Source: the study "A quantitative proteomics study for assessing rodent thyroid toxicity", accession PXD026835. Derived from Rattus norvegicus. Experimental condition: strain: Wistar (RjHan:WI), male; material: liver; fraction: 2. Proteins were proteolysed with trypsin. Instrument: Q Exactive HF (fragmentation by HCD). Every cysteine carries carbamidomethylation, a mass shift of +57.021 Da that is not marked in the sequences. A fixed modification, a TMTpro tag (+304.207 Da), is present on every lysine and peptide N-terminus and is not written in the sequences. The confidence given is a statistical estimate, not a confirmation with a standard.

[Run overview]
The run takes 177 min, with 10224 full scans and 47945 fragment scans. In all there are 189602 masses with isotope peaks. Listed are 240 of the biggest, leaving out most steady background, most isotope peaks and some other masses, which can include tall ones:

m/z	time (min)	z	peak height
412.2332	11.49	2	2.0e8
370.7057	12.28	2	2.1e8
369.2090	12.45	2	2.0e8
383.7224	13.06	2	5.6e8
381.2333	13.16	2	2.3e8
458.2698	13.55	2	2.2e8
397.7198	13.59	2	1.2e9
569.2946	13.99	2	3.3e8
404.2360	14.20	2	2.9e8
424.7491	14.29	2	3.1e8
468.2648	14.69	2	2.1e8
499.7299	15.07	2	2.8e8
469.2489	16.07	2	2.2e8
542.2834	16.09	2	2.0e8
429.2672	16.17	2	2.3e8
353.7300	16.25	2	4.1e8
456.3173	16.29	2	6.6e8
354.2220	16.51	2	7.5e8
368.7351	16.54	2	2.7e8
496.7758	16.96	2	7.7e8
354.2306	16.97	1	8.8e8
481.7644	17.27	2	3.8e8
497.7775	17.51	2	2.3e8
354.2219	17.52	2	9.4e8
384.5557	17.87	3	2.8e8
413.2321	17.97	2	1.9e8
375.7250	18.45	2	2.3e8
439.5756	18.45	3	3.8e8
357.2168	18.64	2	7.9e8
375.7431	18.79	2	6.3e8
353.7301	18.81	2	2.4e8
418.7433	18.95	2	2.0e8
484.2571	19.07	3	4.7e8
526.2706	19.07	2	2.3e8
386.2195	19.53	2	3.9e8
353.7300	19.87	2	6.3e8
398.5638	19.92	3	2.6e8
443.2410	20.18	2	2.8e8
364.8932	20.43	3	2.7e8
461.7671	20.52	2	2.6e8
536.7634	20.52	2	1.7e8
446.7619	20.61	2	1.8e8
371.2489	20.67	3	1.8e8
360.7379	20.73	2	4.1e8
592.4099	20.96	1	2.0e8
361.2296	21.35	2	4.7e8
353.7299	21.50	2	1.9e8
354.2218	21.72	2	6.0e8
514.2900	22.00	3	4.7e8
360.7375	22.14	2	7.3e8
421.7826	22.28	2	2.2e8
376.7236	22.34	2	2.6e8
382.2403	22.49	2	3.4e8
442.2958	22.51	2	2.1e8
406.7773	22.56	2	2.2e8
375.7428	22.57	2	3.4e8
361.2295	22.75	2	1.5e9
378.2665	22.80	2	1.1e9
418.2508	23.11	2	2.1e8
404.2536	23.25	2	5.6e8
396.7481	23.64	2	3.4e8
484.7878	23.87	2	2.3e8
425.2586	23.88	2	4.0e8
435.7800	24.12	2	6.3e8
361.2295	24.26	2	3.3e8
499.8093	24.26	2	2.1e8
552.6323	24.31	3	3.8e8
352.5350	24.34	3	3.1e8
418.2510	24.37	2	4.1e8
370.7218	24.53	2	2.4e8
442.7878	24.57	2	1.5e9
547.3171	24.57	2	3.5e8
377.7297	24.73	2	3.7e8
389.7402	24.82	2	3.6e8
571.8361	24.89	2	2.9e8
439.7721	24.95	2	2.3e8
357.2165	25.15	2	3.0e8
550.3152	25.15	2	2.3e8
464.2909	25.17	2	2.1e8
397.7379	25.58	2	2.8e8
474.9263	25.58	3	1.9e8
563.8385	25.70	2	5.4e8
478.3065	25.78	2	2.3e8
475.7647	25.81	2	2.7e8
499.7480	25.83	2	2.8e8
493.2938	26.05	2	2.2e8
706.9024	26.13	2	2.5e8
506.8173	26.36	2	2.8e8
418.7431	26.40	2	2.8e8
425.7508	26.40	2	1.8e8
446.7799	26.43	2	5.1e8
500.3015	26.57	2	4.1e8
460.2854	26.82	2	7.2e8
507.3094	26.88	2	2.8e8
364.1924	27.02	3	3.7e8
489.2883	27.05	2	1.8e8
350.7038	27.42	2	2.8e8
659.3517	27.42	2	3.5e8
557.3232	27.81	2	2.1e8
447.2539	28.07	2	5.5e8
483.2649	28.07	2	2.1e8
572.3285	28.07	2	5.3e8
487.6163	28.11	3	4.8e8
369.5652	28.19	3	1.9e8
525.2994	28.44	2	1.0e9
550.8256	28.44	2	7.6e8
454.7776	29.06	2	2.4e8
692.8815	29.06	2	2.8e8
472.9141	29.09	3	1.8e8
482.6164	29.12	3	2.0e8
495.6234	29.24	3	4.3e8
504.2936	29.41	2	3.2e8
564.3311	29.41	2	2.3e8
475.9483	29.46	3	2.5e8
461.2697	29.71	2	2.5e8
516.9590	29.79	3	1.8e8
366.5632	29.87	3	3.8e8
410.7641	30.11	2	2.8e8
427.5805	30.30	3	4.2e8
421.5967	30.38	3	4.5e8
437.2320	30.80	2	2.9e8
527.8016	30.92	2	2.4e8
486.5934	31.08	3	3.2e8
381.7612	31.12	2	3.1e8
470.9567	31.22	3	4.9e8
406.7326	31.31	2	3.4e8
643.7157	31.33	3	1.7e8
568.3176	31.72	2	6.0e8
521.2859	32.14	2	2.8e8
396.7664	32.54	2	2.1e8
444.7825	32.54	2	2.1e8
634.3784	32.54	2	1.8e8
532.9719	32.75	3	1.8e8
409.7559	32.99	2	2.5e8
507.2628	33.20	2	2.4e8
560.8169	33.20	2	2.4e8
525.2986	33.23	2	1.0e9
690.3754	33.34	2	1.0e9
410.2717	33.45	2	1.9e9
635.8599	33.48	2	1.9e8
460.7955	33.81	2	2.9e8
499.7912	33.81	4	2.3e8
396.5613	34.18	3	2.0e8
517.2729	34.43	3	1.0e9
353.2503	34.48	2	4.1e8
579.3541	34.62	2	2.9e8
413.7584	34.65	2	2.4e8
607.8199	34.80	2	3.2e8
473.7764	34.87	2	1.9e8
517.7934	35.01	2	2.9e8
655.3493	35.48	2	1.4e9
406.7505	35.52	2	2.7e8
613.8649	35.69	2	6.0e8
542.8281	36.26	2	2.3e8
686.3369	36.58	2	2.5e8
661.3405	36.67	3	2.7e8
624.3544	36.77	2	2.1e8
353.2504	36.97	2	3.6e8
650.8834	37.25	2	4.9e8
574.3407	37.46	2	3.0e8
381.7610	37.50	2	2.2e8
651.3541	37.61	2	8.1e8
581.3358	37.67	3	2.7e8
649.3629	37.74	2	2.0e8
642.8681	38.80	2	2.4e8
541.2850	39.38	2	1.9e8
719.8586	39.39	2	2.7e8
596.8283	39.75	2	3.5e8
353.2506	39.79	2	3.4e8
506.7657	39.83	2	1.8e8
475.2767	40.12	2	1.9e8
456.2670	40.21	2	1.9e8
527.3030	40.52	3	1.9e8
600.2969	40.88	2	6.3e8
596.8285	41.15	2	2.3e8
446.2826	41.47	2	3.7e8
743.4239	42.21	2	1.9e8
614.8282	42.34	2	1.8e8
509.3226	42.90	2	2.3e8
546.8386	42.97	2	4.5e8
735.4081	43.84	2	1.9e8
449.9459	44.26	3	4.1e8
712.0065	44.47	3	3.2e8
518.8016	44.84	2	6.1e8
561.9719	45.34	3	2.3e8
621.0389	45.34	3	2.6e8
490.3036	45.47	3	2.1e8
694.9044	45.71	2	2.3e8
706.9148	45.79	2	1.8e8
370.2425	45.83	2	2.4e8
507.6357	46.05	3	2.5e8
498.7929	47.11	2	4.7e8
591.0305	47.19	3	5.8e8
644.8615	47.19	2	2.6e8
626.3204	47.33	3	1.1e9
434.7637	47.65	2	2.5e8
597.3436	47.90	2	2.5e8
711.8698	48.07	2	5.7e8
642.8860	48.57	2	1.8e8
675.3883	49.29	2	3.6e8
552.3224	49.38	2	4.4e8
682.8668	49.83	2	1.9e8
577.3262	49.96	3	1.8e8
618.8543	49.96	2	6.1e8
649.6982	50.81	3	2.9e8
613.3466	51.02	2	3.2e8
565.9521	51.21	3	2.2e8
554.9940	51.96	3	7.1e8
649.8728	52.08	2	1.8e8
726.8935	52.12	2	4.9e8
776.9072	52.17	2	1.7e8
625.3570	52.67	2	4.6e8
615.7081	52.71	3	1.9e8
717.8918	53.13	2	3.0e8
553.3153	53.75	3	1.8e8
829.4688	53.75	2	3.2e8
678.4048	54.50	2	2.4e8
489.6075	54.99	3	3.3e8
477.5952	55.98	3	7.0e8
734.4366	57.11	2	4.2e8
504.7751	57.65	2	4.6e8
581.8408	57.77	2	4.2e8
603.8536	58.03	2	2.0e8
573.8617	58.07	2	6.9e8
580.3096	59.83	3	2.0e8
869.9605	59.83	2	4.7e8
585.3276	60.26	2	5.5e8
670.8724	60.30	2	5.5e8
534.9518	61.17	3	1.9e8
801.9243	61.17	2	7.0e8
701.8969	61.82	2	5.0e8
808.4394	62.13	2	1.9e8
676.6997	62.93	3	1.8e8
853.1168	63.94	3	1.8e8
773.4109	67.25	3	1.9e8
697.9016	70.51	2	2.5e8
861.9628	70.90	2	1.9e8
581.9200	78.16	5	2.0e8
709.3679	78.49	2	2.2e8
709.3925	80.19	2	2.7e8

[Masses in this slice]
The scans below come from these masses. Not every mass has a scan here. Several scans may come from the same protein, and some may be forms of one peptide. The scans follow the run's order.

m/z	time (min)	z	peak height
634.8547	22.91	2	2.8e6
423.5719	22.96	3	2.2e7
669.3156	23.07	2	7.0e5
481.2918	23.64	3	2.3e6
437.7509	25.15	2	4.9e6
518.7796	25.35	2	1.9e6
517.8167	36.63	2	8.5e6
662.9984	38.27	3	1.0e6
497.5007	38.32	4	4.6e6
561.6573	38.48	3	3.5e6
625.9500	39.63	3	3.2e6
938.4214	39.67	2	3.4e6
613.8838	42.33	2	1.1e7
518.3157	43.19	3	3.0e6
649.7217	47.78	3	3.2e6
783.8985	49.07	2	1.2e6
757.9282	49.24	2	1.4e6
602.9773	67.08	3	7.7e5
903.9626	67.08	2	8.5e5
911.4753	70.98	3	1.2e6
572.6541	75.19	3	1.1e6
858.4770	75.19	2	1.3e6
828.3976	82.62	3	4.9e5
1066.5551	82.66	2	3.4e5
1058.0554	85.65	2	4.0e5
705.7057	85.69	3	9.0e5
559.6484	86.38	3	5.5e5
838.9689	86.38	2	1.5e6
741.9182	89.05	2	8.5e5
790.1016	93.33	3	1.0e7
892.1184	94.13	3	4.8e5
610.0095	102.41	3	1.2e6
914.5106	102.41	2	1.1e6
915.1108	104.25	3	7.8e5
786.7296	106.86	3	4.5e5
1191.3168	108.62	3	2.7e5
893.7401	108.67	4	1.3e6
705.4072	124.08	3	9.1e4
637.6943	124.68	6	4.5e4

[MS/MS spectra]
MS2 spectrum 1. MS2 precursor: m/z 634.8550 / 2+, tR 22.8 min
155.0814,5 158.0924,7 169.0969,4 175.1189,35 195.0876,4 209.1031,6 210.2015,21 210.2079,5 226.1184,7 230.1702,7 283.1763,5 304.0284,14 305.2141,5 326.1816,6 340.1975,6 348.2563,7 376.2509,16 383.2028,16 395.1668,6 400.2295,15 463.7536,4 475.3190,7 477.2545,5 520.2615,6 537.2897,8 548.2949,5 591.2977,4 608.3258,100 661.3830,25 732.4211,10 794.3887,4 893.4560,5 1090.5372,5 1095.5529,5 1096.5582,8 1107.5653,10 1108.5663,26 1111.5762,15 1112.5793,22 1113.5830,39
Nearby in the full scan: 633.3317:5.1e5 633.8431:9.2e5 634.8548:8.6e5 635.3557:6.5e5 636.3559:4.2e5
First choice: AVADAHGPAR
Conf.: confident
Protein: Hydroxyproline dehydrogenase (Prodh2, Q2V057)
Assigned peaks:
ion	m/z
y1+	175.12
y4+	400.23
y5+	537.29
y6+	608.33
y8+	794.39
y9+	893.46
b1+	376.25
b2+	475.32
b4+	661.38
b5+	732.42
b7++	463.75
y1-NH3+	158.09
y3-NH3+	326.18
y4-NH3+	383.20
y5-NH3+	520.26
y6-NH3+	591.30
a1+	348.26
int GP	155.08
int PA	169.10
int HG	195.09
int AH	209.10
int GPA	226.12
int ADAH	395.17
whole tag	305.21

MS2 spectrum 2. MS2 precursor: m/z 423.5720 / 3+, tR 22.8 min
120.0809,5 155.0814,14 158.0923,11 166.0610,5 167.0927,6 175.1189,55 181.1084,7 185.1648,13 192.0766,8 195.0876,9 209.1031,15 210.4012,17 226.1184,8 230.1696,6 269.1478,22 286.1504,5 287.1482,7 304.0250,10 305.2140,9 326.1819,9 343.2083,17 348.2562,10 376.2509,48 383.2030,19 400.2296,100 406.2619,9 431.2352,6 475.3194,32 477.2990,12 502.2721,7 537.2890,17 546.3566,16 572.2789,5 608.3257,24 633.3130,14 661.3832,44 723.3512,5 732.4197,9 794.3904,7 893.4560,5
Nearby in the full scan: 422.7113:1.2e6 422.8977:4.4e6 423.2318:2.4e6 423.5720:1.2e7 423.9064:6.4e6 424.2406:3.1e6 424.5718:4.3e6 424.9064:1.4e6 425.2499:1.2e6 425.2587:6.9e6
The same neutral mass as scan 1, at another charge and at about the same time. Recurring here: scan 1's b4+, b5+, y1+, y4+, y5+, y6+, y8+ and y9+.
First choice: AVADAHGPAR
Conf.: confident
Protein: Hydroxyproline dehydrogenase (Prodh2, Q2V057)
Assigned peaks:
ion	m/z
y1+	175.12
y3+	343.21
y4+	400.23
y5+	537.29
y5++	269.15
y6+	608.33
y7+	723.35
y8+	794.39
y9+	893.46
b1+	376.25
b2+	475.32
b3+	546.36
b4+	661.38
b5+	732.42
y1-NH3+	158.09
y3-NH3+	326.18
y4-NH3+	383.20
a1+	348.26
int GP	155.08
int HG-CO	167.09
int AH-CO	181.11
int HG	195.09
int AH	209.10
int GPA	226.12
whole tag	305.21

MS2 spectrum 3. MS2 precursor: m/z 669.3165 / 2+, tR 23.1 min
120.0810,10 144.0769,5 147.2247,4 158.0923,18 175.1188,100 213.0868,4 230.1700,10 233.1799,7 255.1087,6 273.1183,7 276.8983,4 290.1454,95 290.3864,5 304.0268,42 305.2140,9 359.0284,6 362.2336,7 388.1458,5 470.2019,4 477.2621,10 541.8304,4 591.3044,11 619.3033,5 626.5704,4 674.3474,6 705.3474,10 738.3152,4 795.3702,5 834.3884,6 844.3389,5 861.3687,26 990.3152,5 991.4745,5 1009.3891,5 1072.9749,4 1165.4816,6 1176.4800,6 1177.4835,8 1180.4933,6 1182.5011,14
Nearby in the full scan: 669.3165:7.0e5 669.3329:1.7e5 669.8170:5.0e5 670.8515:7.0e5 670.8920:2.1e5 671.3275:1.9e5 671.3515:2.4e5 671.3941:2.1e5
First choice: GDNNEVDDR
Conf.: confident
Protein: Signal peptidase complex catalytic subunit SEC11C (Sec11c, Q9WTR7)
Assigned peaks:
ion	m/z
y1+	175.12
y2+	290.15
y7+	861.37
b1+	362.23
b2+	477.26
b3+	591.30
b4+	705.35
b5+	834.39
y1-NH3+	158.09
y2-NH3+	273.12
y3-NH3+	388.15
y7-NH3+	844.34
whole tag	305.21

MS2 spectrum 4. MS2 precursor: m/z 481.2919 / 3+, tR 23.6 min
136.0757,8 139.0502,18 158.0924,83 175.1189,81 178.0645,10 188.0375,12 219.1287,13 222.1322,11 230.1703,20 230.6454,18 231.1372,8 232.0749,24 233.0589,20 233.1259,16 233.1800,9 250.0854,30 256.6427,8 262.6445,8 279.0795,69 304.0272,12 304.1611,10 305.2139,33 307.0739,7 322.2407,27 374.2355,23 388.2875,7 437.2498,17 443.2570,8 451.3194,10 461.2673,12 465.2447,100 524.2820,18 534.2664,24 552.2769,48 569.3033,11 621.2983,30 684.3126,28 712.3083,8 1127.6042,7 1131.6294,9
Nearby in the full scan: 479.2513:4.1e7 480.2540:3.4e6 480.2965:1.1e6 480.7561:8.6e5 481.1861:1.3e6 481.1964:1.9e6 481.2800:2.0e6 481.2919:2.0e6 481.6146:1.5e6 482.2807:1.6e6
First choice: no peptide assigned

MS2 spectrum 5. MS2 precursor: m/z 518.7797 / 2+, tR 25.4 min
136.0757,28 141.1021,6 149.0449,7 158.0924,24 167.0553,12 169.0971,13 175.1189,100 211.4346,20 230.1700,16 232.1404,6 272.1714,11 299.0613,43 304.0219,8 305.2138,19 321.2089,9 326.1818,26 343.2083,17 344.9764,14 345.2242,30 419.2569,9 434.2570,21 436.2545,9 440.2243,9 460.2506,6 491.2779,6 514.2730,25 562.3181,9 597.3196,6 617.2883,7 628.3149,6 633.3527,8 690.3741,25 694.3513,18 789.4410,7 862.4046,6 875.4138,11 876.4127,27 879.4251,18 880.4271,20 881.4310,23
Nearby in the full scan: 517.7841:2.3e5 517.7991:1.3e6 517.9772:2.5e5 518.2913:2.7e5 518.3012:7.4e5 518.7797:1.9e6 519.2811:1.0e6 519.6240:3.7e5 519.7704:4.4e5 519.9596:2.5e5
First choice: MGSNPAR
Conf.: probable
Protein: Elongation factor G, mitochondrial (Gfm1, Q07803)
Assigned peaks:
ion	m/z
y1+	175.12
y3+	343.21
b1+	436.25
b4+	694.35
y1-NH3+	158.09
y3-NH3+	326.18
y4-NH3+	440.22
whole tag	305.21

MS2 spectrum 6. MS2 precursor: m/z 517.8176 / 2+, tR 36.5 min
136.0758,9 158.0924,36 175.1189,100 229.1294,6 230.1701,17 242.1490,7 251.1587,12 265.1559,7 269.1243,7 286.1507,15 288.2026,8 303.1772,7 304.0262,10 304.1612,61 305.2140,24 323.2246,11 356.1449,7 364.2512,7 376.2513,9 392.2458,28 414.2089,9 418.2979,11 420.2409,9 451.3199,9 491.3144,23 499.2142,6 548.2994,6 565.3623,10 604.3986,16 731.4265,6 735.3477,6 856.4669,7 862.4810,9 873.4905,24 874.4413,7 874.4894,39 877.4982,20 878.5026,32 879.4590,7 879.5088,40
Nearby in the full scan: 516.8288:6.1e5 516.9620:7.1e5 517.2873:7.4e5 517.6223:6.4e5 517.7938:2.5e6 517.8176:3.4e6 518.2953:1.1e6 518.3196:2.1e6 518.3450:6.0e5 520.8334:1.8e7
First choice: SVLQGAR
Conf.: confident
Protein: Hydroxyproline dehydrogenase (Prodh2, Q2V057)
Assigned peaks:
ion	m/z
y1+	175.12
y3+	303.18
b1+	392.25
b2+	491.31
b3+	604.40
y1-NH3+	158.09
y2-NH3+	229.13
y3-NH3+	286.15
y4-NH3+	414.21
a1+	364.25
whole tag	305.21

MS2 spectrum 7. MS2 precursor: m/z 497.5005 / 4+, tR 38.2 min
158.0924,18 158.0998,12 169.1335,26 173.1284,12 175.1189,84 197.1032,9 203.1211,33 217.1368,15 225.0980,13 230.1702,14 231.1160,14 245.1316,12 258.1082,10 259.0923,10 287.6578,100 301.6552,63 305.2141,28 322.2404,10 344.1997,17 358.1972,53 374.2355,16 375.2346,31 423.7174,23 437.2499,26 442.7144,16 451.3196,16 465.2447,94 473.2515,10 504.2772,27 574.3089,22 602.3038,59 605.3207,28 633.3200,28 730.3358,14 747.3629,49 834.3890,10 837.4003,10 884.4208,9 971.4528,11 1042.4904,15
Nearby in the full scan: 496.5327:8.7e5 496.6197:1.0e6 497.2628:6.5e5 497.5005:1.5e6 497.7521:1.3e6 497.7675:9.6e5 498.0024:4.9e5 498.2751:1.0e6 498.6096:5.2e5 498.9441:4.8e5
First choice: CHLMVASHNEESIR
Conf.: confident
Protein: Hydroxyproline dehydrogenase (Prodh2, Q2V057)
Assigned peaks:
ion	m/z
y1+	175.12
y3+	375.23
y4+	504.28
y5+	633.32
y6+	747.36
y7+	884.42
y7++	442.71
y8+	971.45
y9+	1042.49
b1+	465.24
b2+	602.30
b2++	301.66
b3++	358.20
b4++	423.72
b5++	473.25
y1-NH3+	158.09
y6-NH3+	730.34
a1+	437.25
a2+	574.31
int SH-CO	197.10
int MV-CO	203.12
int LM-CO	217.14
int SH	225.10
int MV	231.12
int LM	245.13
int EE	259.09
int LMV	344.20
whole tag	305.21

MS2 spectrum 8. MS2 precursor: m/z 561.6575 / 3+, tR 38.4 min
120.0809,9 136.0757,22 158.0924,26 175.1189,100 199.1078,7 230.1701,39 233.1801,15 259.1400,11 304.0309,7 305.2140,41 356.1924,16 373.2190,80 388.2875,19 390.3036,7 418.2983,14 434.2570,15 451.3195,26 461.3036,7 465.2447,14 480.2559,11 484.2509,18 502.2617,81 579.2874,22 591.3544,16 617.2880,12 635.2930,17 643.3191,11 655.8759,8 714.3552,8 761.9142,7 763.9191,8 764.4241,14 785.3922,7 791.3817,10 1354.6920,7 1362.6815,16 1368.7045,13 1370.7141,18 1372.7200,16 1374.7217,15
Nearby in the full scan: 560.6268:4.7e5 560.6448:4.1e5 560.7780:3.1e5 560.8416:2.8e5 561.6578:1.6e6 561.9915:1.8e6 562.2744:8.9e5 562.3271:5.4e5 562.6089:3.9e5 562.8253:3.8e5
First choice: LKSEDEPTR
Conf.: confident
Protein: Transportin 1 (Tnpo1, A0A8I6AK79)
Assigned peaks:
ion	m/z
y1+	175.12
y3+	373.22
y4+	502.26
y5+	617.29
b1+	418.30
b5++	591.35
b6++	655.88
y1-NH3+	158.09
y2-NH3+	259.14
y3-NH3+	356.19
y4-H2O+	484.25
a1+	390.30
int PT	199.11
whole tag	305.21

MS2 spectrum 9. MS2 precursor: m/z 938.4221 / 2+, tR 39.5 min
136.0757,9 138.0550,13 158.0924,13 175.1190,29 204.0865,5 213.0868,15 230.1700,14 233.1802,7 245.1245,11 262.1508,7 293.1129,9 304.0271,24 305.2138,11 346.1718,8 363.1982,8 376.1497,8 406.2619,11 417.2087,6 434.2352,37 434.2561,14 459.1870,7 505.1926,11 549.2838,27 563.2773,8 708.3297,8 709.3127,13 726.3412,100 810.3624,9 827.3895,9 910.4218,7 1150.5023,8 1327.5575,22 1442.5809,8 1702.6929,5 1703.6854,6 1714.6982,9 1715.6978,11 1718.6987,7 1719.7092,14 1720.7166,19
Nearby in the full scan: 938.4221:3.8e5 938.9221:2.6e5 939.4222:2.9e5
First choice: EDCTQPDYEATSR
Conf.: confident
Protein: Hydroxyproline dehydrogenase (Prodh2, Q2V057)
Assigned peaks:
ion	m/z
y1+	175.12
y2+	262.15
y3+	363.20
y4+	434.24
y5+	563.28
y6+	726.34
y11+	1327.56
b1+	434.26
b2+	549.28
b3+	709.31
b4+	810.36
b7+	1150.50
y1-NH3+	158.09
y2-NH3+	245.12
y3-NH3+	346.17
y4-NH3+	417.21
y6-H2O+	708.33
a1+	406.26
int PD	213.09
int YE	293.11
int PDY	376.15
int PDYE	505.19
imm. Y	136.08
whole tag	305.21

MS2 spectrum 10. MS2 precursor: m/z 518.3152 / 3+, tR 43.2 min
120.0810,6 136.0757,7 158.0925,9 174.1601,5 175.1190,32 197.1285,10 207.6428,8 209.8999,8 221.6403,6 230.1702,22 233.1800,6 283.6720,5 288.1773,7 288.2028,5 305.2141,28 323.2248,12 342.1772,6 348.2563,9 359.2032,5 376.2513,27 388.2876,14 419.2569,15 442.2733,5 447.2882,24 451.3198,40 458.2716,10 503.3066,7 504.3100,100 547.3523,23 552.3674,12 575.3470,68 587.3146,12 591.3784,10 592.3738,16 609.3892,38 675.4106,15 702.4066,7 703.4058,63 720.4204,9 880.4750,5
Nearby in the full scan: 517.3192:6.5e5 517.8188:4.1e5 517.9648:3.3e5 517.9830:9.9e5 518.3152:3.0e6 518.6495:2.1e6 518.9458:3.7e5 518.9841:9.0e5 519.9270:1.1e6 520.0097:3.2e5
First choice: AAGAQIQGTK
Conf.: confident
Protein: proton-translocating NAD(P)(+) transhydrogenase (Nnt, A0A8I6A0P0)
Assigned peaks:
ion	m/z
y1+	451.32
y2+	552.37
y3+	609.39
b1+	376.25
b2+	447.29
b3+	504.31
b4+	575.35
b5+	703.41
y3-H2O+	591.38
y4-NH3+	720.42
a1+	348.26
a4+	547.35
a5+	675.41
whole tag	305.21

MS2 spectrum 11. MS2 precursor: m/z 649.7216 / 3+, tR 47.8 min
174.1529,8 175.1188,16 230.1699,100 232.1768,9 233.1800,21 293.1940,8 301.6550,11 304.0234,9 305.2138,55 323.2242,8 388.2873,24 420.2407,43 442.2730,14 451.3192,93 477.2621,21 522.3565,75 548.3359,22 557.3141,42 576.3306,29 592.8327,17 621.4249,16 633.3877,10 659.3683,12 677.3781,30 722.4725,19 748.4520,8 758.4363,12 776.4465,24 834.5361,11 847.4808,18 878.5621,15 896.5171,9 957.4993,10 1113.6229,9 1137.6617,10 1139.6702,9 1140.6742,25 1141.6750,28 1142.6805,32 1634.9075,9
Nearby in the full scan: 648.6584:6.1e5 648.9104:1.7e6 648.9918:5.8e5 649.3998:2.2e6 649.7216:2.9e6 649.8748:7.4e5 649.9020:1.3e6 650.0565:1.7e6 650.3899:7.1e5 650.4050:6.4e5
First choice: KTCDALQAK
Conf.: confident
Protein: proton-translocating NAD(P)(+) transhydrogenase (Nnt, A0A8I6A0P0)
Assigned peaks:
ion	m/z
y1+	451.32
y2+	522.36
y5+	834.54
b4+	1113.62
b4++	557.31
b5++	592.83
y3-NH3+	633.39
whole tag	305.21

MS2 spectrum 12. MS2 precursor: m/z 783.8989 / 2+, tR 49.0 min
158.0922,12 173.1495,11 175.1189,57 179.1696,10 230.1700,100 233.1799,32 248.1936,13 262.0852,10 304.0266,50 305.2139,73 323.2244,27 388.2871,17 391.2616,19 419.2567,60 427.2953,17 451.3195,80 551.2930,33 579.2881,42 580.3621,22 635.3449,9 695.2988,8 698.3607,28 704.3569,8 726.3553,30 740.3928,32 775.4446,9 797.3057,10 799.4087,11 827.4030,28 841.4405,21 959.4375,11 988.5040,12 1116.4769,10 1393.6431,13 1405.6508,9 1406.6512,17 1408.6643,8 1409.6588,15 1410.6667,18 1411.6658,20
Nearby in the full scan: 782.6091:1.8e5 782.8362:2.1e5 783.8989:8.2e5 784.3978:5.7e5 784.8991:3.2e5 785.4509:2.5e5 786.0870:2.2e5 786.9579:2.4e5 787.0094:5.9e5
First choice: NCFTCEK
Conf.: confident
Protein: a variant or close relative of Dihydropyrimidine dehydrogenase [NADP(+)] (Dpyd, O89000)
Assigned peaks:
ion	m/z
y1+	451.32
y2+	580.36
y3+	740.39
y4+	841.44
y5+	988.50
b1+	419.26
b2+	579.29
b3+	726.36
b4+	827.40
b6+	1116.48
a1+	391.26
a2+	551.29
a3+	698.36
a4+	799.41
int TC	262.09
whole tag	305.21

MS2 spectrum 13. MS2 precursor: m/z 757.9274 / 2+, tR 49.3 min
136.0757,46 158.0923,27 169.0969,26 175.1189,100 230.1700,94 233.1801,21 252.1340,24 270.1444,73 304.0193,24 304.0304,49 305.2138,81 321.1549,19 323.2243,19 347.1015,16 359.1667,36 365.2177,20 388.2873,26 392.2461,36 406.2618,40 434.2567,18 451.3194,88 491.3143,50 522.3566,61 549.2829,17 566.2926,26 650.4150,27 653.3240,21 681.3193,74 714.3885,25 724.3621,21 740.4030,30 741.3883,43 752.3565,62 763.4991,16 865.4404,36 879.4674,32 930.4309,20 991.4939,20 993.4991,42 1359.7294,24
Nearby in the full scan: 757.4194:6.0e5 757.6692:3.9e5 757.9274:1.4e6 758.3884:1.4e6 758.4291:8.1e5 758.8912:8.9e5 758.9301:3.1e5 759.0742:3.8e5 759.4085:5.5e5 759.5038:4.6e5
Against scan 11, the neutral mass is about 432.30 Da lighter. Shared peaks include that scan's y1+ and y2+. Shifted by that mass: that scan's b4+ to 681.32 (b3+ here).
First choice: TCDALQAK
Conf.: confident
Protein: proton-translocating NAD(P)(+) transhydrogenase (Nnt, A0A8I6A0P0)
Assigned peaks:
ion	m/z
y1+	451.32
y2+	522.36
y3+	650.42
y4+	763.50
b1+	406.26
b2+	566.29
b3+	681.32
b4+	752.36
b5+	865.44
b6+	993.50
a3+	653.32
a4+	724.36
int CDA	347.10
whole tag	305.21

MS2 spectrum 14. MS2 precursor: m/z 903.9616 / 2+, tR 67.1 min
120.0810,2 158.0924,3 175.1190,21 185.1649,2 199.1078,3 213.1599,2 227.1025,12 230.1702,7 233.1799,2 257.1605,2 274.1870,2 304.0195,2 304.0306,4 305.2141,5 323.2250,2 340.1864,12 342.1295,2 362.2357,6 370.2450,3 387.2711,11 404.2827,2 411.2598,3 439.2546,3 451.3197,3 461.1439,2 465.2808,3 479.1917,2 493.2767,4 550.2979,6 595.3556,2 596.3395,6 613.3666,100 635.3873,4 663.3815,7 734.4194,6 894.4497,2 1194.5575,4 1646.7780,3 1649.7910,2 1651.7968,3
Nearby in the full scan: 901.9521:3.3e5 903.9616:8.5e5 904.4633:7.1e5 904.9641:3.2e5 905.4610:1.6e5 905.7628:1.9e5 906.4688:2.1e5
First choice: GMGLACGQDPELVR
Conf.: confident
Protein: Dihydropyrimidine dehydrogenase [NADP(+)] (Dpyd, O89000)
Assigned peaks:
ion	m/z
y1+	175.12
y2+	274.19
y3+	387.27
y5+	613.37
b1+	362.24
b2+	493.28
b3+	550.30
b4+	663.38
b5+	734.42
b6+	894.45
b9+	1194.56
y1-NH3+	158.09
y2-NH3+	257.16
y3-NH3+	370.25
y5-H2O+	595.36
y5-NH3+	596.34
a2+	465.28
a4+	635.39
int LV-CO	185.16
int PE-CO	199.11
int LV	213.16
int PE	227.10
int PEL	340.19
int DPE	342.13
int PELV	439.25
int CGQD	461.14
whole tag	305.21

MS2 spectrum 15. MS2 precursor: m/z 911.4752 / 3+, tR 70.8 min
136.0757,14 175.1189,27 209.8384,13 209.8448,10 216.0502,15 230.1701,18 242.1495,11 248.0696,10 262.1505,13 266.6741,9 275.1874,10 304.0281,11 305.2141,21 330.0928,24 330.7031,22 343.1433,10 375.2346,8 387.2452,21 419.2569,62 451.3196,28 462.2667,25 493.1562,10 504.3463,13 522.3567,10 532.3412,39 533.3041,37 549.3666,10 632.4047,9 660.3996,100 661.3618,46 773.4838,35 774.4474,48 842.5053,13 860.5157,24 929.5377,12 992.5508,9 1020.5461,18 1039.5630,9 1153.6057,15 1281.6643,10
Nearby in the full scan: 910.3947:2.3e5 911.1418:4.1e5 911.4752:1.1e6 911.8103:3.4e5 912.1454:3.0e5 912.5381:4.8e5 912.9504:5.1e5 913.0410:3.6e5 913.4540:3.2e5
First choice: NLQLSCLSTEQNQHLQASLSR as its M+1 isotope
Conf.: confident
Protein: Hydroxyproline dehydrogenase (Prodh2, Q2V057)
Assigned peaks:
ion	m/z
y1+	175.12
y2+	262.15
y3+	375.23
y4+	462.27
y5+	533.30
y6+	661.36
y7+	774.45
y9+	1039.56
y10+	1153.61
y11+	1281.66
b1+	419.26
b2+	532.34
b3+	660.40
b4+	773.48
b5+	860.52
b6+	1020.55
b5-H2O+	842.51
a2+	504.35
a3+	632.40
a6+	992.55
int LQ	242.15
int SC	248.07
whole tag	305.21

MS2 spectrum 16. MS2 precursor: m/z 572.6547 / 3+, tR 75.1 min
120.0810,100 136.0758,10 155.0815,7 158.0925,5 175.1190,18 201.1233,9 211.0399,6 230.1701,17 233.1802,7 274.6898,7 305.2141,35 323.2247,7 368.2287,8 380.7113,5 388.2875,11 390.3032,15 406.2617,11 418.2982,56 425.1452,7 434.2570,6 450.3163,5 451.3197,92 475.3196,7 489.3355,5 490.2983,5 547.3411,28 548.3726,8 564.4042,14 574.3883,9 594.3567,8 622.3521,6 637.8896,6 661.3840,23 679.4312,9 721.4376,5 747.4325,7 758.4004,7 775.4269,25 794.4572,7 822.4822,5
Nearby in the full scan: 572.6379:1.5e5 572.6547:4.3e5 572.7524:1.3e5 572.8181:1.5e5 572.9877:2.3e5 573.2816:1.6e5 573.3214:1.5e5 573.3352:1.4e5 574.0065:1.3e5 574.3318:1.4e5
First choice: LENNFDDIK
Conf.: confident
Protein: Dihydropyrimidine dehydrogenase [NADP(+)] (Dpyd, O89000)
Assigned peaks:
ion	m/z
y1+	451.32
y2+	564.40
y3+	679.43
y4+	794.46
b1+	418.30
b2+	547.34
b3+	661.38
b4+	775.43
b4-NH3+	758.40
a1+	390.30
a4+	747.43
imm. F	120.08
whole tag	305.21

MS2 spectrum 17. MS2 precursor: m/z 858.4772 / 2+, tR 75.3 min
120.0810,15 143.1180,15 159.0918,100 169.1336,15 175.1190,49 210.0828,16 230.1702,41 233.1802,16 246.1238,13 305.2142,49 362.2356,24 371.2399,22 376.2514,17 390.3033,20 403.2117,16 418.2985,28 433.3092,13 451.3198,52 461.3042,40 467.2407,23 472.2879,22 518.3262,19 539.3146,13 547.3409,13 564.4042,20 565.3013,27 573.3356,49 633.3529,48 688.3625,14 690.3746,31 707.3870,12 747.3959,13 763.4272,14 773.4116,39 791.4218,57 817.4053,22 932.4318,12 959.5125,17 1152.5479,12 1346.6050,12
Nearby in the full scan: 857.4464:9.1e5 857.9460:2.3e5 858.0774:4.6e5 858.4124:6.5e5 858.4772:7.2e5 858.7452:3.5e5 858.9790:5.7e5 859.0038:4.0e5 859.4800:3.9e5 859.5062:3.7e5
Same neutral mass as scan 16, in a different charge state and at about the same time. Shared peaks include that scan's b1+, b2+, y1+ and y2+.
First choice: LENNFDDIK
Conf.: confident
Protein: Dihydropyrimidine dehydrogenase [NADP(+)] (Dpyd, O89000)
Assigned peaks:
ion	m/z
y1+	451.32
y2+	564.40
b1+	418.30
b2+	547.34
b7+	1152.55
y1-H2O+	433.31
a1+	390.30
imm. F	120.08
whole tag	305.21

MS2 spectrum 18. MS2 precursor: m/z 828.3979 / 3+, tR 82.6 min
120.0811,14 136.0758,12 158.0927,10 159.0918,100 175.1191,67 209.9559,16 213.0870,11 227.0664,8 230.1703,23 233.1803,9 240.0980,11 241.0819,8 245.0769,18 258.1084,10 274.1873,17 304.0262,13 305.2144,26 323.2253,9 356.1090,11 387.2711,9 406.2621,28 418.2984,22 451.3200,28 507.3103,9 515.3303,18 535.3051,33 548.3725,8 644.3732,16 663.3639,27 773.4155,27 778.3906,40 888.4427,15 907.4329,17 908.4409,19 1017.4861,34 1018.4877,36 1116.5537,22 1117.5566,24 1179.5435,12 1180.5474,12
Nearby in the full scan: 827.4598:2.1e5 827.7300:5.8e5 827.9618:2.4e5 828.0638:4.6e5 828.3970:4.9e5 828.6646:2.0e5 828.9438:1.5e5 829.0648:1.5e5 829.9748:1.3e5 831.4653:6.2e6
First choice: TEQDETGNWVEDEEQIVR as its M+2 isotope
Conf.: confident
Protein: Dihydropyrimidine dehydrogenase [NADP(+)] (Dpyd, O89000)
Assigned peaks:
ion	m/z
y1+	175.12
y2+	274.19
y3+	387.27
y4+	515.33
y5+	644.37
y6+	773.42
y7+	888.44
y8+	1017.49
y9+	1116.55
b1+	406.26
b2+	535.31
b3+	663.36
b4+	778.39
b5+	907.43
b8+	1179.54
y1-NH3+	158.09
a2+	507.31
int DE-H2O	227.07
int EQ-H2O	240.10
int DE	245.08
int EQ	258.11
imm. W	159.09
whole tag	305.21
b5+ isotope	908.44
y8+ isotope	1018.49
y9+ isotope	1117.56
b8+ isotope	1180.55

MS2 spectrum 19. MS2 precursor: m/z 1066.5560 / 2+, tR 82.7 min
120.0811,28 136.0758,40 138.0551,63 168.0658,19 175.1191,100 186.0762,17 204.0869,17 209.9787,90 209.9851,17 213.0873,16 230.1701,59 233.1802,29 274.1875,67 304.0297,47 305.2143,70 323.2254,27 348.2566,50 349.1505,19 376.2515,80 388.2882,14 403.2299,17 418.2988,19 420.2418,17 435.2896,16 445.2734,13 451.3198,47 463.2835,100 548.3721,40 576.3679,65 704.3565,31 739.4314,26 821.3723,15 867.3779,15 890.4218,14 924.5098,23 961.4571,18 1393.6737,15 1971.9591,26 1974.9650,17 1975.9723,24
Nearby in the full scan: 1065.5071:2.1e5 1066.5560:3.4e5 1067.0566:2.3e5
First choice: ASIYGQFVAGETAEEVR as its M+1 isotope
Conf.: confident
Protein: Hydroxyproline dehydrogenase (Prodh2, Q2V057)
Assigned peaks:
ion	m/z
y1+	175.12
y2+	274.19
y3+	403.23
y6+	704.36
y8+	890.42
y9+	961.46
b1+	376.25
b2+	463.28
b3+	576.37
b4+	739.43
b6+	924.51
b2-H2O+	445.27
a1+	348.26
a2+	435.29
a3+	548.37
int YGQ	349.15
imm. F	120.08
imm. Y	136.08
whole tag	305.21

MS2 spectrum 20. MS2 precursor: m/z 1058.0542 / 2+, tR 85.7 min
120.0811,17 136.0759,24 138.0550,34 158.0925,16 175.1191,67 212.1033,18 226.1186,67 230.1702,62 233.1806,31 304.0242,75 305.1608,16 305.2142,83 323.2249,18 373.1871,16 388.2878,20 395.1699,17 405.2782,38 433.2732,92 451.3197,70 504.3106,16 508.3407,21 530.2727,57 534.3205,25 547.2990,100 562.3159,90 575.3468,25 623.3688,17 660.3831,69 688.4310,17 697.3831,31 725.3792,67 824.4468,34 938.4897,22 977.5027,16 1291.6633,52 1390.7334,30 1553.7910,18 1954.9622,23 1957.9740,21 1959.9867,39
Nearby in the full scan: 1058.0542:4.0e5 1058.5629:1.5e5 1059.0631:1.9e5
First choice: QEYVGGLSTSEIPQFR
Conf.: confident
Protein: Dihydropyrimidine dehydrogenase [NADP(+)] (Dpyd, O89000)
Assigned peaks:
ion	m/z
y1+	175.12
y4+	547.30
y5+	660.38
y8+	977.50
y12+	1291.66
y13+	1390.73
y14+	1553.79
b1+	433.27
b2+	562.32
b3+	725.38
b4+	824.45
b6+	938.49
y1-NH3+	158.09
y2-NH3+	305.16
y4-NH3+	530.27
a1+	405.28
a2+	534.32
a3+	697.38
int PQ	226.12
int PQF	373.19
imm. F	120.08
imm. Y	136.08
whole tag	305.21

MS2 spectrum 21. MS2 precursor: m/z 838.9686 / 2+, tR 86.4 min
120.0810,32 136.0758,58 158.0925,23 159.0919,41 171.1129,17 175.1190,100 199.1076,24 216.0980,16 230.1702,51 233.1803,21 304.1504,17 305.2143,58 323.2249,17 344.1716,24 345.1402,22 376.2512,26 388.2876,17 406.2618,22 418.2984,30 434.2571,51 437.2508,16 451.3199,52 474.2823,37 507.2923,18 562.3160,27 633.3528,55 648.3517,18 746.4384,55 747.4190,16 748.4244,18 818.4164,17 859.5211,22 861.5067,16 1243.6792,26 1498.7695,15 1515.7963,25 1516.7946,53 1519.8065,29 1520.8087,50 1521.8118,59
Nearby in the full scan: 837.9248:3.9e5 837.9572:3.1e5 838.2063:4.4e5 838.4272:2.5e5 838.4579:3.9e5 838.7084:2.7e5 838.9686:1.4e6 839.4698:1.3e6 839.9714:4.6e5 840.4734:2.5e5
First choice: EQALLSQELWR
Conf.: confident
Protein: Hydroxyproline dehydrogenase (Prodh2, Q2V057)
Assigned peaks:
ion	m/z
y1+	175.12
y3+	474.28
y6+	818.42
y10+	1243.68
b1+	434.26
b2+	562.32
b3+	633.35
b4+	746.44
b5+	859.52
y1-NH3+	158.09
y2-NH3+	344.17
a1+	406.26
int SQE	345.14
imm. W	159.09
whole tag	305.21

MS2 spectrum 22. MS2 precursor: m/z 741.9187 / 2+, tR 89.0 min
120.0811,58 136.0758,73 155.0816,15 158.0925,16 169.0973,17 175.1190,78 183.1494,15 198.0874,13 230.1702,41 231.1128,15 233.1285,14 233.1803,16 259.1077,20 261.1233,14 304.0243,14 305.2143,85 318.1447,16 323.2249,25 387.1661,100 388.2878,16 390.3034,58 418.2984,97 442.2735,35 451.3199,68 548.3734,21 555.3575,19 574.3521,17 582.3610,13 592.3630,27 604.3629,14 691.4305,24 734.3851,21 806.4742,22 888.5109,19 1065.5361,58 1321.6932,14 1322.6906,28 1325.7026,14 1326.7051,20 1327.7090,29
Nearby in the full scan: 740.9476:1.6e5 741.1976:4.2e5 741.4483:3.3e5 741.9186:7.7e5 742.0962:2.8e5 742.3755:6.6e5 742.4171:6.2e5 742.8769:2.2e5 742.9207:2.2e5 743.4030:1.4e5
First choice: LPSFGPYLER
Conf.: probable
Protein: Dihydropyrimidine dehydrogenase [NADP(+)] (Dpyd, O89000)
Assigned peaks:
ion	m/z
y1+	175.12
y6+	734.39
y9+	1065.54
b1+	418.30
b5+	806.47
y1-NH3+	158.09
a1+	390.30
int GPY	318.14
imm. F	120.08
imm. Y	136.08
whole tag	305.21

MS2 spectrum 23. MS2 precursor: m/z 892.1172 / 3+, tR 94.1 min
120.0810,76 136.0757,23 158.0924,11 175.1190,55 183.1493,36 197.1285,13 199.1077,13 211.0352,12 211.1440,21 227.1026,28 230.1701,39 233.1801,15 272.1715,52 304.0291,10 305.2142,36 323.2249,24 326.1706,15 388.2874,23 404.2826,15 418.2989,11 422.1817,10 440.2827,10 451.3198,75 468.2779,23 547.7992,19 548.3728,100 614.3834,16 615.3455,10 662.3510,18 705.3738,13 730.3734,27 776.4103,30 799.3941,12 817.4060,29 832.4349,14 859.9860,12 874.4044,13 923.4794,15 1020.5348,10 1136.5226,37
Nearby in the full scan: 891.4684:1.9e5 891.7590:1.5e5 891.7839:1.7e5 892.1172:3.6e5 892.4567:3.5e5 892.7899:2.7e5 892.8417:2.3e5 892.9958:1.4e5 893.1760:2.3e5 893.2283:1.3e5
First choice: PMEISGTHTEINLDNAVEMIR
Conf.: possible
Protein: proton-translocating NAD(P)(+) transhydrogenase (Nnt, A0A8I6A0P0), if the peptide is right
Assigned peaks:
ion	m/z
y1+	175.12
y7+	832.43
b3+	662.35
b7+	1020.53
y1-NH3+	158.09
b12-NH3++	799.39
whole tag	305.21

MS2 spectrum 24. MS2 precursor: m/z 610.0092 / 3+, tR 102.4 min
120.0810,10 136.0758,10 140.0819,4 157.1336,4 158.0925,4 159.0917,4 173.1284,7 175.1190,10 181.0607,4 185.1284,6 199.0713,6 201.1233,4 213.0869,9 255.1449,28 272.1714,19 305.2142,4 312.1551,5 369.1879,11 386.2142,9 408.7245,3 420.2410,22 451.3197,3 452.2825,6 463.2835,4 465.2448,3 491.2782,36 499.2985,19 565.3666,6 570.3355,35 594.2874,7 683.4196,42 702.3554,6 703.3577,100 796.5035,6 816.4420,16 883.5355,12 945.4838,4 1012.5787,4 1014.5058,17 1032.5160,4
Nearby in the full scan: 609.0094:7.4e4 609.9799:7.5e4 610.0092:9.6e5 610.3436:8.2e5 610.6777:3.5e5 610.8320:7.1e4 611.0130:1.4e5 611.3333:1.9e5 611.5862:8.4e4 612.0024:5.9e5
First choice: DAPDIESILALNPR
Conf.: confident
Protein: Dihydropyrimidine dehydrogenase [NADP(+)] (Dpyd, O89000)
Assigned peaks:
ion	m/z
y1+	175.12
y2+	272.17
y3+	386.21
y4+	499.30
y5+	570.34
y6+	683.42
y7+	796.50
y8+	883.54
y9+	1012.58
b1+	420.24
b2+	491.28
b4+	703.36
b5+	816.44
b6+	945.48
b7+	1032.52
y1-NH3+	158.09
y2-NH3+	255.14
y3-NH3+	369.19
b7-H2O+	1014.51
a2+	463.28
int LA-CO	157.13
int SI-CO	173.13
int LA	185.13
int SI	201.12
int PD	213.09
whole tag	305.21

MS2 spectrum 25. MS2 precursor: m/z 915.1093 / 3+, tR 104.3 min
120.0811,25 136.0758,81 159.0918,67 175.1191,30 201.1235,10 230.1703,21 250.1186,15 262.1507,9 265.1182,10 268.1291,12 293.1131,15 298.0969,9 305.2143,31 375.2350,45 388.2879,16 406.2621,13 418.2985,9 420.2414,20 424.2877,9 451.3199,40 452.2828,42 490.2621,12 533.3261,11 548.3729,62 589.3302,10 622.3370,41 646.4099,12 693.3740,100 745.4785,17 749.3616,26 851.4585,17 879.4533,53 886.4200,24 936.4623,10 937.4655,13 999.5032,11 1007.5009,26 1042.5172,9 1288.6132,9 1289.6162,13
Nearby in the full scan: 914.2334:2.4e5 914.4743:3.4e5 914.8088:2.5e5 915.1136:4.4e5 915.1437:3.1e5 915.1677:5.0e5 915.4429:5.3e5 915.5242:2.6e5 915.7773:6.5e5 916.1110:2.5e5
First choice: TSEAWYEGNLSAMLHCVDLSR
Conf.: confident
Protein: Hydroxyproline dehydrogenase (Prodh2, Q2V057)
Assigned peaks:
ion	m/z
y1+	175.12
y2+	262.15
y3+	375.24
y4+	490.26
y5+	589.33
y6+	749.36
y7+	886.42
y8+	999.50
y11+	1288.61
b1+	406.26
b3+	622.34
b4+	693.37
b5+	879.45
b6+	1042.52
a5+	851.46
int LS	201.12
int YE-CO	265.12
int YE	293.11
int HC	298.10
imm. Y	136.08
imm. W	159.09
whole tag	305.21
y11+ isotope	1289.62

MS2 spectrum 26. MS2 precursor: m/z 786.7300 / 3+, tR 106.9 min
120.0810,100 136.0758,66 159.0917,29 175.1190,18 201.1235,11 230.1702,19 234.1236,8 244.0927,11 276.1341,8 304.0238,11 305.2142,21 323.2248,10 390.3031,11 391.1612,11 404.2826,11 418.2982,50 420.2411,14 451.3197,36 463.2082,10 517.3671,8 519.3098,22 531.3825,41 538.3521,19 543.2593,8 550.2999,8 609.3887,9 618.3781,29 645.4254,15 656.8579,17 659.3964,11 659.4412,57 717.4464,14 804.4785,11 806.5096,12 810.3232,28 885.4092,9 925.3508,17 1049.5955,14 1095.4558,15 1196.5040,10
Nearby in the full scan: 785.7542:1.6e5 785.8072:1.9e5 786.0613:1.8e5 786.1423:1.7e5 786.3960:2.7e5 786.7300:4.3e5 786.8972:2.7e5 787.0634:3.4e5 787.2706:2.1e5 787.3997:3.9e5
First choice: LLQFQDLTGIDSMEQCR
Conf.: confident
Protein: FAS-associated factor 2 (rCG_24095, A6KAX8)
Assigned peaks:
ion	m/z
y1+	175.12
y3+	463.21
y6+	810.32
y7+	925.35
y9+	1095.46
y10+	1196.50
b1+	418.30
b2+	531.38
b3+	659.44
b4+	806.51
b6+	1049.60
a1+	390.30
int QD	244.09
int QF	276.13
int FQD	391.16
imm. F	120.08
whole tag	305.21

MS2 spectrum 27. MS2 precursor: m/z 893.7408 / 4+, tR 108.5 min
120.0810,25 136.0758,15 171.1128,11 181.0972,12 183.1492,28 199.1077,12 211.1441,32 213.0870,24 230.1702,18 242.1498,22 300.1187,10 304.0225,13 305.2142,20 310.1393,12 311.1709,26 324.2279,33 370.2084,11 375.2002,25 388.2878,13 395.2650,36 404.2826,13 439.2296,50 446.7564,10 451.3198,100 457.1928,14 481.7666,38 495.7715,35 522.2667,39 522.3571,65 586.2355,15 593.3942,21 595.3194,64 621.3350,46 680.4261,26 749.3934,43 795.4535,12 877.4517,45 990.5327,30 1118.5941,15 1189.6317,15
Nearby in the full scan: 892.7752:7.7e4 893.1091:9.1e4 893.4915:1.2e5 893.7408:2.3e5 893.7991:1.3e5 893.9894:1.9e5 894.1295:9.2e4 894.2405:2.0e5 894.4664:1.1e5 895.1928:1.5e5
First choice: GCVQQLQAIGLQPLLAVPTEEEPDSAAK as its M+1 isotope
Conf.: probable
Protein: Hydroxyproline dehydrogenase (Prodh2, Q2V057)
Assigned peaks:
ion	m/z
y1+	451.32
y2+	522.36
y3+	593.39
y4+	680.43
y5+	795.45
y6++	446.76
b2+	522.27
b3+	621.34
b4+	749.39
b5+	877.45
b6+	990.53
b7+	1118.59
b8+	1189.63
int IG	171.11
int PT-H2O	181.10
int PL-CO	183.15
int PT	199.11
int PL	211.14
int PD	213.09
int QL	242.15
int PDS	300.12
int PLL	324.23
int QQL	370.21
int PLLA	395.27
int PTEE	457.19
int PTEEE	586.24
whole tag	305.21

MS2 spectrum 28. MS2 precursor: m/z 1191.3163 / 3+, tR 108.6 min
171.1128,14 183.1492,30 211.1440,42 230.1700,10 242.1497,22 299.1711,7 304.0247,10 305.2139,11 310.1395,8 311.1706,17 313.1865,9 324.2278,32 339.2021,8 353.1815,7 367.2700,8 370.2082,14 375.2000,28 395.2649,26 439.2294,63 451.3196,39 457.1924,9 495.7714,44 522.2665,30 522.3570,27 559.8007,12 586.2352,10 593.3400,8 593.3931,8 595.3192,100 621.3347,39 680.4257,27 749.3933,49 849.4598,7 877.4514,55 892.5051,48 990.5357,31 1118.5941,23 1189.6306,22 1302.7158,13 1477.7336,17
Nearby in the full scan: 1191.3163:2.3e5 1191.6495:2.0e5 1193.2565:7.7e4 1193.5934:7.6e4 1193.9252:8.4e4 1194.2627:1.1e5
First choice: GCVQQLQAIGLQPLLAVPTEEEPDSAAK as its M+1 isotope
Conf.: confident
Protein: Hydroxyproline dehydrogenase (Prodh2, Q2V057)
Assigned peaks:
ion	m/z
y1+	451.32
y2+	522.36
y3+	593.39
y4+	680.43
y6+	892.51
y11+	1477.73
b2+	522.27
b3+	621.33
b4+	749.39
b5+	877.45
b6+	990.54
b7+	1118.59
b8+	1189.63
b9+	1302.72
a3+	593.34
a5+	849.46
int IG	171.11
int PL-CO	183.15
int PL	211.14
int QL	242.15
int GLQ	299.17
int LQA	313.19
int PLL	324.23
int LQP	339.20
int QQL	370.21
int PLLA	395.26
int PTEE	457.19
int PTEEE	586.24
whole tag	305.21

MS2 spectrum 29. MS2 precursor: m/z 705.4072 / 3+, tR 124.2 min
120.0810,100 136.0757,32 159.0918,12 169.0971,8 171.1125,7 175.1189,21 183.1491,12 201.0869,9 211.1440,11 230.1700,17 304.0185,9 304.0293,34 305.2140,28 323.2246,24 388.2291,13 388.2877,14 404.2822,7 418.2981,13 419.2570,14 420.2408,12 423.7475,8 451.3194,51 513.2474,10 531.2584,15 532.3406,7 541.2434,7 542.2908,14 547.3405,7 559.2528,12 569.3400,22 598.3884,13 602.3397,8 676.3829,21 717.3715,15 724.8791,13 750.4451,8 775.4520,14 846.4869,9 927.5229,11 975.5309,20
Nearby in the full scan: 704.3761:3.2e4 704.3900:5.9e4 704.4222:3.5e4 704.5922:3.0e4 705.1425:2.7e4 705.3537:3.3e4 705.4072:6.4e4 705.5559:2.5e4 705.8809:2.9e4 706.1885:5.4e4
First choice: LEEVAELVASSLPSPLR
Conf.: confident
Protein: SMEK homolog 1 (Ppp4r3a, A0A8I6AS21)
Assigned peaks:
ion	m/z
y1+	175.12
y5+	569.34
y9+	927.52
b1+	418.30
b2+	547.34
b3+	676.38
b4+	775.45
b5+	846.49
b6+	975.53
whole tag	305.21

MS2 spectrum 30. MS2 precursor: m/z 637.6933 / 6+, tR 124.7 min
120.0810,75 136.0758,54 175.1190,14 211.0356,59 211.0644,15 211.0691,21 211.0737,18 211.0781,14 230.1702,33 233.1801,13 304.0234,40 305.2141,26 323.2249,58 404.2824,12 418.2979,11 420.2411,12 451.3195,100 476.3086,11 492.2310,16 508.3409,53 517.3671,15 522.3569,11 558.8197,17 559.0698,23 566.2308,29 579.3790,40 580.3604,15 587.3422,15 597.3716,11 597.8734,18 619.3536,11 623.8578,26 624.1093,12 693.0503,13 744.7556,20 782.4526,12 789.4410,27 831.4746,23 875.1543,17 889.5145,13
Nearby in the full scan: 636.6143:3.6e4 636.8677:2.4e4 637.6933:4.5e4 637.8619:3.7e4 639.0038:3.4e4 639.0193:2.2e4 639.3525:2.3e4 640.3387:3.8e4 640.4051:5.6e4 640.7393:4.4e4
First choice: unassigned

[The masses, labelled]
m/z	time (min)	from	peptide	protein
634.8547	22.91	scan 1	AVADAHGPAR	Prodh2
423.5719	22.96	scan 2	AVADAHGPAR	Prodh2
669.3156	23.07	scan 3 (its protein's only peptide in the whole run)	GDNNEVDDR	Sec11c (rests on one peptide)
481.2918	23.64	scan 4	unknown	-
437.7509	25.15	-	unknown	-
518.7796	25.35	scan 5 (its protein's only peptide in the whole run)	MGSNPAR	Gfm1 (rests on one peptide)
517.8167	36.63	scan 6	SVLQGAR	Prodh2
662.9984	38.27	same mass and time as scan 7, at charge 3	CHLMVASHNEESIR	Prodh2
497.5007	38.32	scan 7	CHLMVASHNEESIR	Prodh2
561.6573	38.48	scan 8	LKSEDEPTR	Tnpo1
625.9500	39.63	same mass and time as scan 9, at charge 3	EDCTQPDYEATSR	Prodh2
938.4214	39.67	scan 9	EDCTQPDYEATSR	Prodh2
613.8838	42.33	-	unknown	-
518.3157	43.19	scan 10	AAGAQIQGTK	Nnt
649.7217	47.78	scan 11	KTCDALQAK	Nnt
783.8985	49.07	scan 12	NCFTCEK	a variant or close relative of Dpyd
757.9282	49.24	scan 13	TCDALQAK	Nnt
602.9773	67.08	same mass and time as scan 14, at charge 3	GMGLACGQDPELVR	Dpyd
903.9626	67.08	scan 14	GMGLACGQDPELVR	Dpyd
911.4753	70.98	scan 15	NLQLSCLSTEQNQHLQASLSR as its M+1 isotope	Prodh2
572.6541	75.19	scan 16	LENNFDDIK	Dpyd
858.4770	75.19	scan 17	LENNFDDIK	Dpyd
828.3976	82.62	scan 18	TEQDETGNWVEDEEQIVR as its M+2 isotope	Dpyd
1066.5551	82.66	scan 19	ASIYGQFVAGETAEEVR as its M+1 isotope	Prodh2
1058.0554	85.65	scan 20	QEYVGGLSTSEIPQFR	Dpyd
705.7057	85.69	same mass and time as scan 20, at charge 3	QEYVGGLSTSEIPQFR	Dpyd
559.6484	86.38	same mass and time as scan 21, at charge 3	EQALLSQELWR	Prodh2
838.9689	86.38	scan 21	EQALLSQELWR	Prodh2
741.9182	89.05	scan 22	LPSFGPYLER	Dpyd
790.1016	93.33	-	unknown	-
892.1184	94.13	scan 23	PMEISGTHTEINLDNAVEMIR (uncertain)	Nnt, if the peptide is right
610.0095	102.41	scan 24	DAPDIESILALNPR	Dpyd
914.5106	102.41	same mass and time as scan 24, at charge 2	DAPDIESILALNPR	Dpyd
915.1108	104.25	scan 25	TSEAWYEGNLSAMLHCVDLSR	Prodh2
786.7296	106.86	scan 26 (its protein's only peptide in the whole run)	LLQFQDLTGIDSMEQCR	FAS-associated factor 2 (A6KAX8) (rests on one peptide)
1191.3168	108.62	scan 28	GCVQQLQAIGLQPLLAVPTEEEPDSAAK as its M+1 isotope	Prodh2
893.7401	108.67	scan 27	GCVQQLQAIGLQPLLAVPTEEEPDSAAK as its M+1 isotope	Prodh2
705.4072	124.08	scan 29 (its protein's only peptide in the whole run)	LEEVAELVASSLPSPLR	Ppp4r3a (rests on one peptide)
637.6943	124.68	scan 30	unknown	-

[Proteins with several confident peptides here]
- Scans 1, 2, 6, 7, 9, 15, 19, 21, 25, 27 and 28: 9 peptides of Hydroxyproline dehydrogenase (Prodh2, Q2V057). These scans cover residues 78-153, 200-220, 321-333, 353-366, 431-437 and 439-449 of its 456 residues.
- Scans 10, 11 and 13: 3 peptides of proton-translocating NAD(P)(+) transhydrogenase (Nnt, A0A8I6A0P0). These scans cover residues 163-172 and 1126-1134 of its 1141 residues. Scan 23 may belong here too.
- Scans 12, 14, 16, 17, 18, 20, 22 and 24: 7 peptides of Dihydropyrimidine dehydrogenase [NADP(+)] (Dpyd, O89000) or of its close relatives.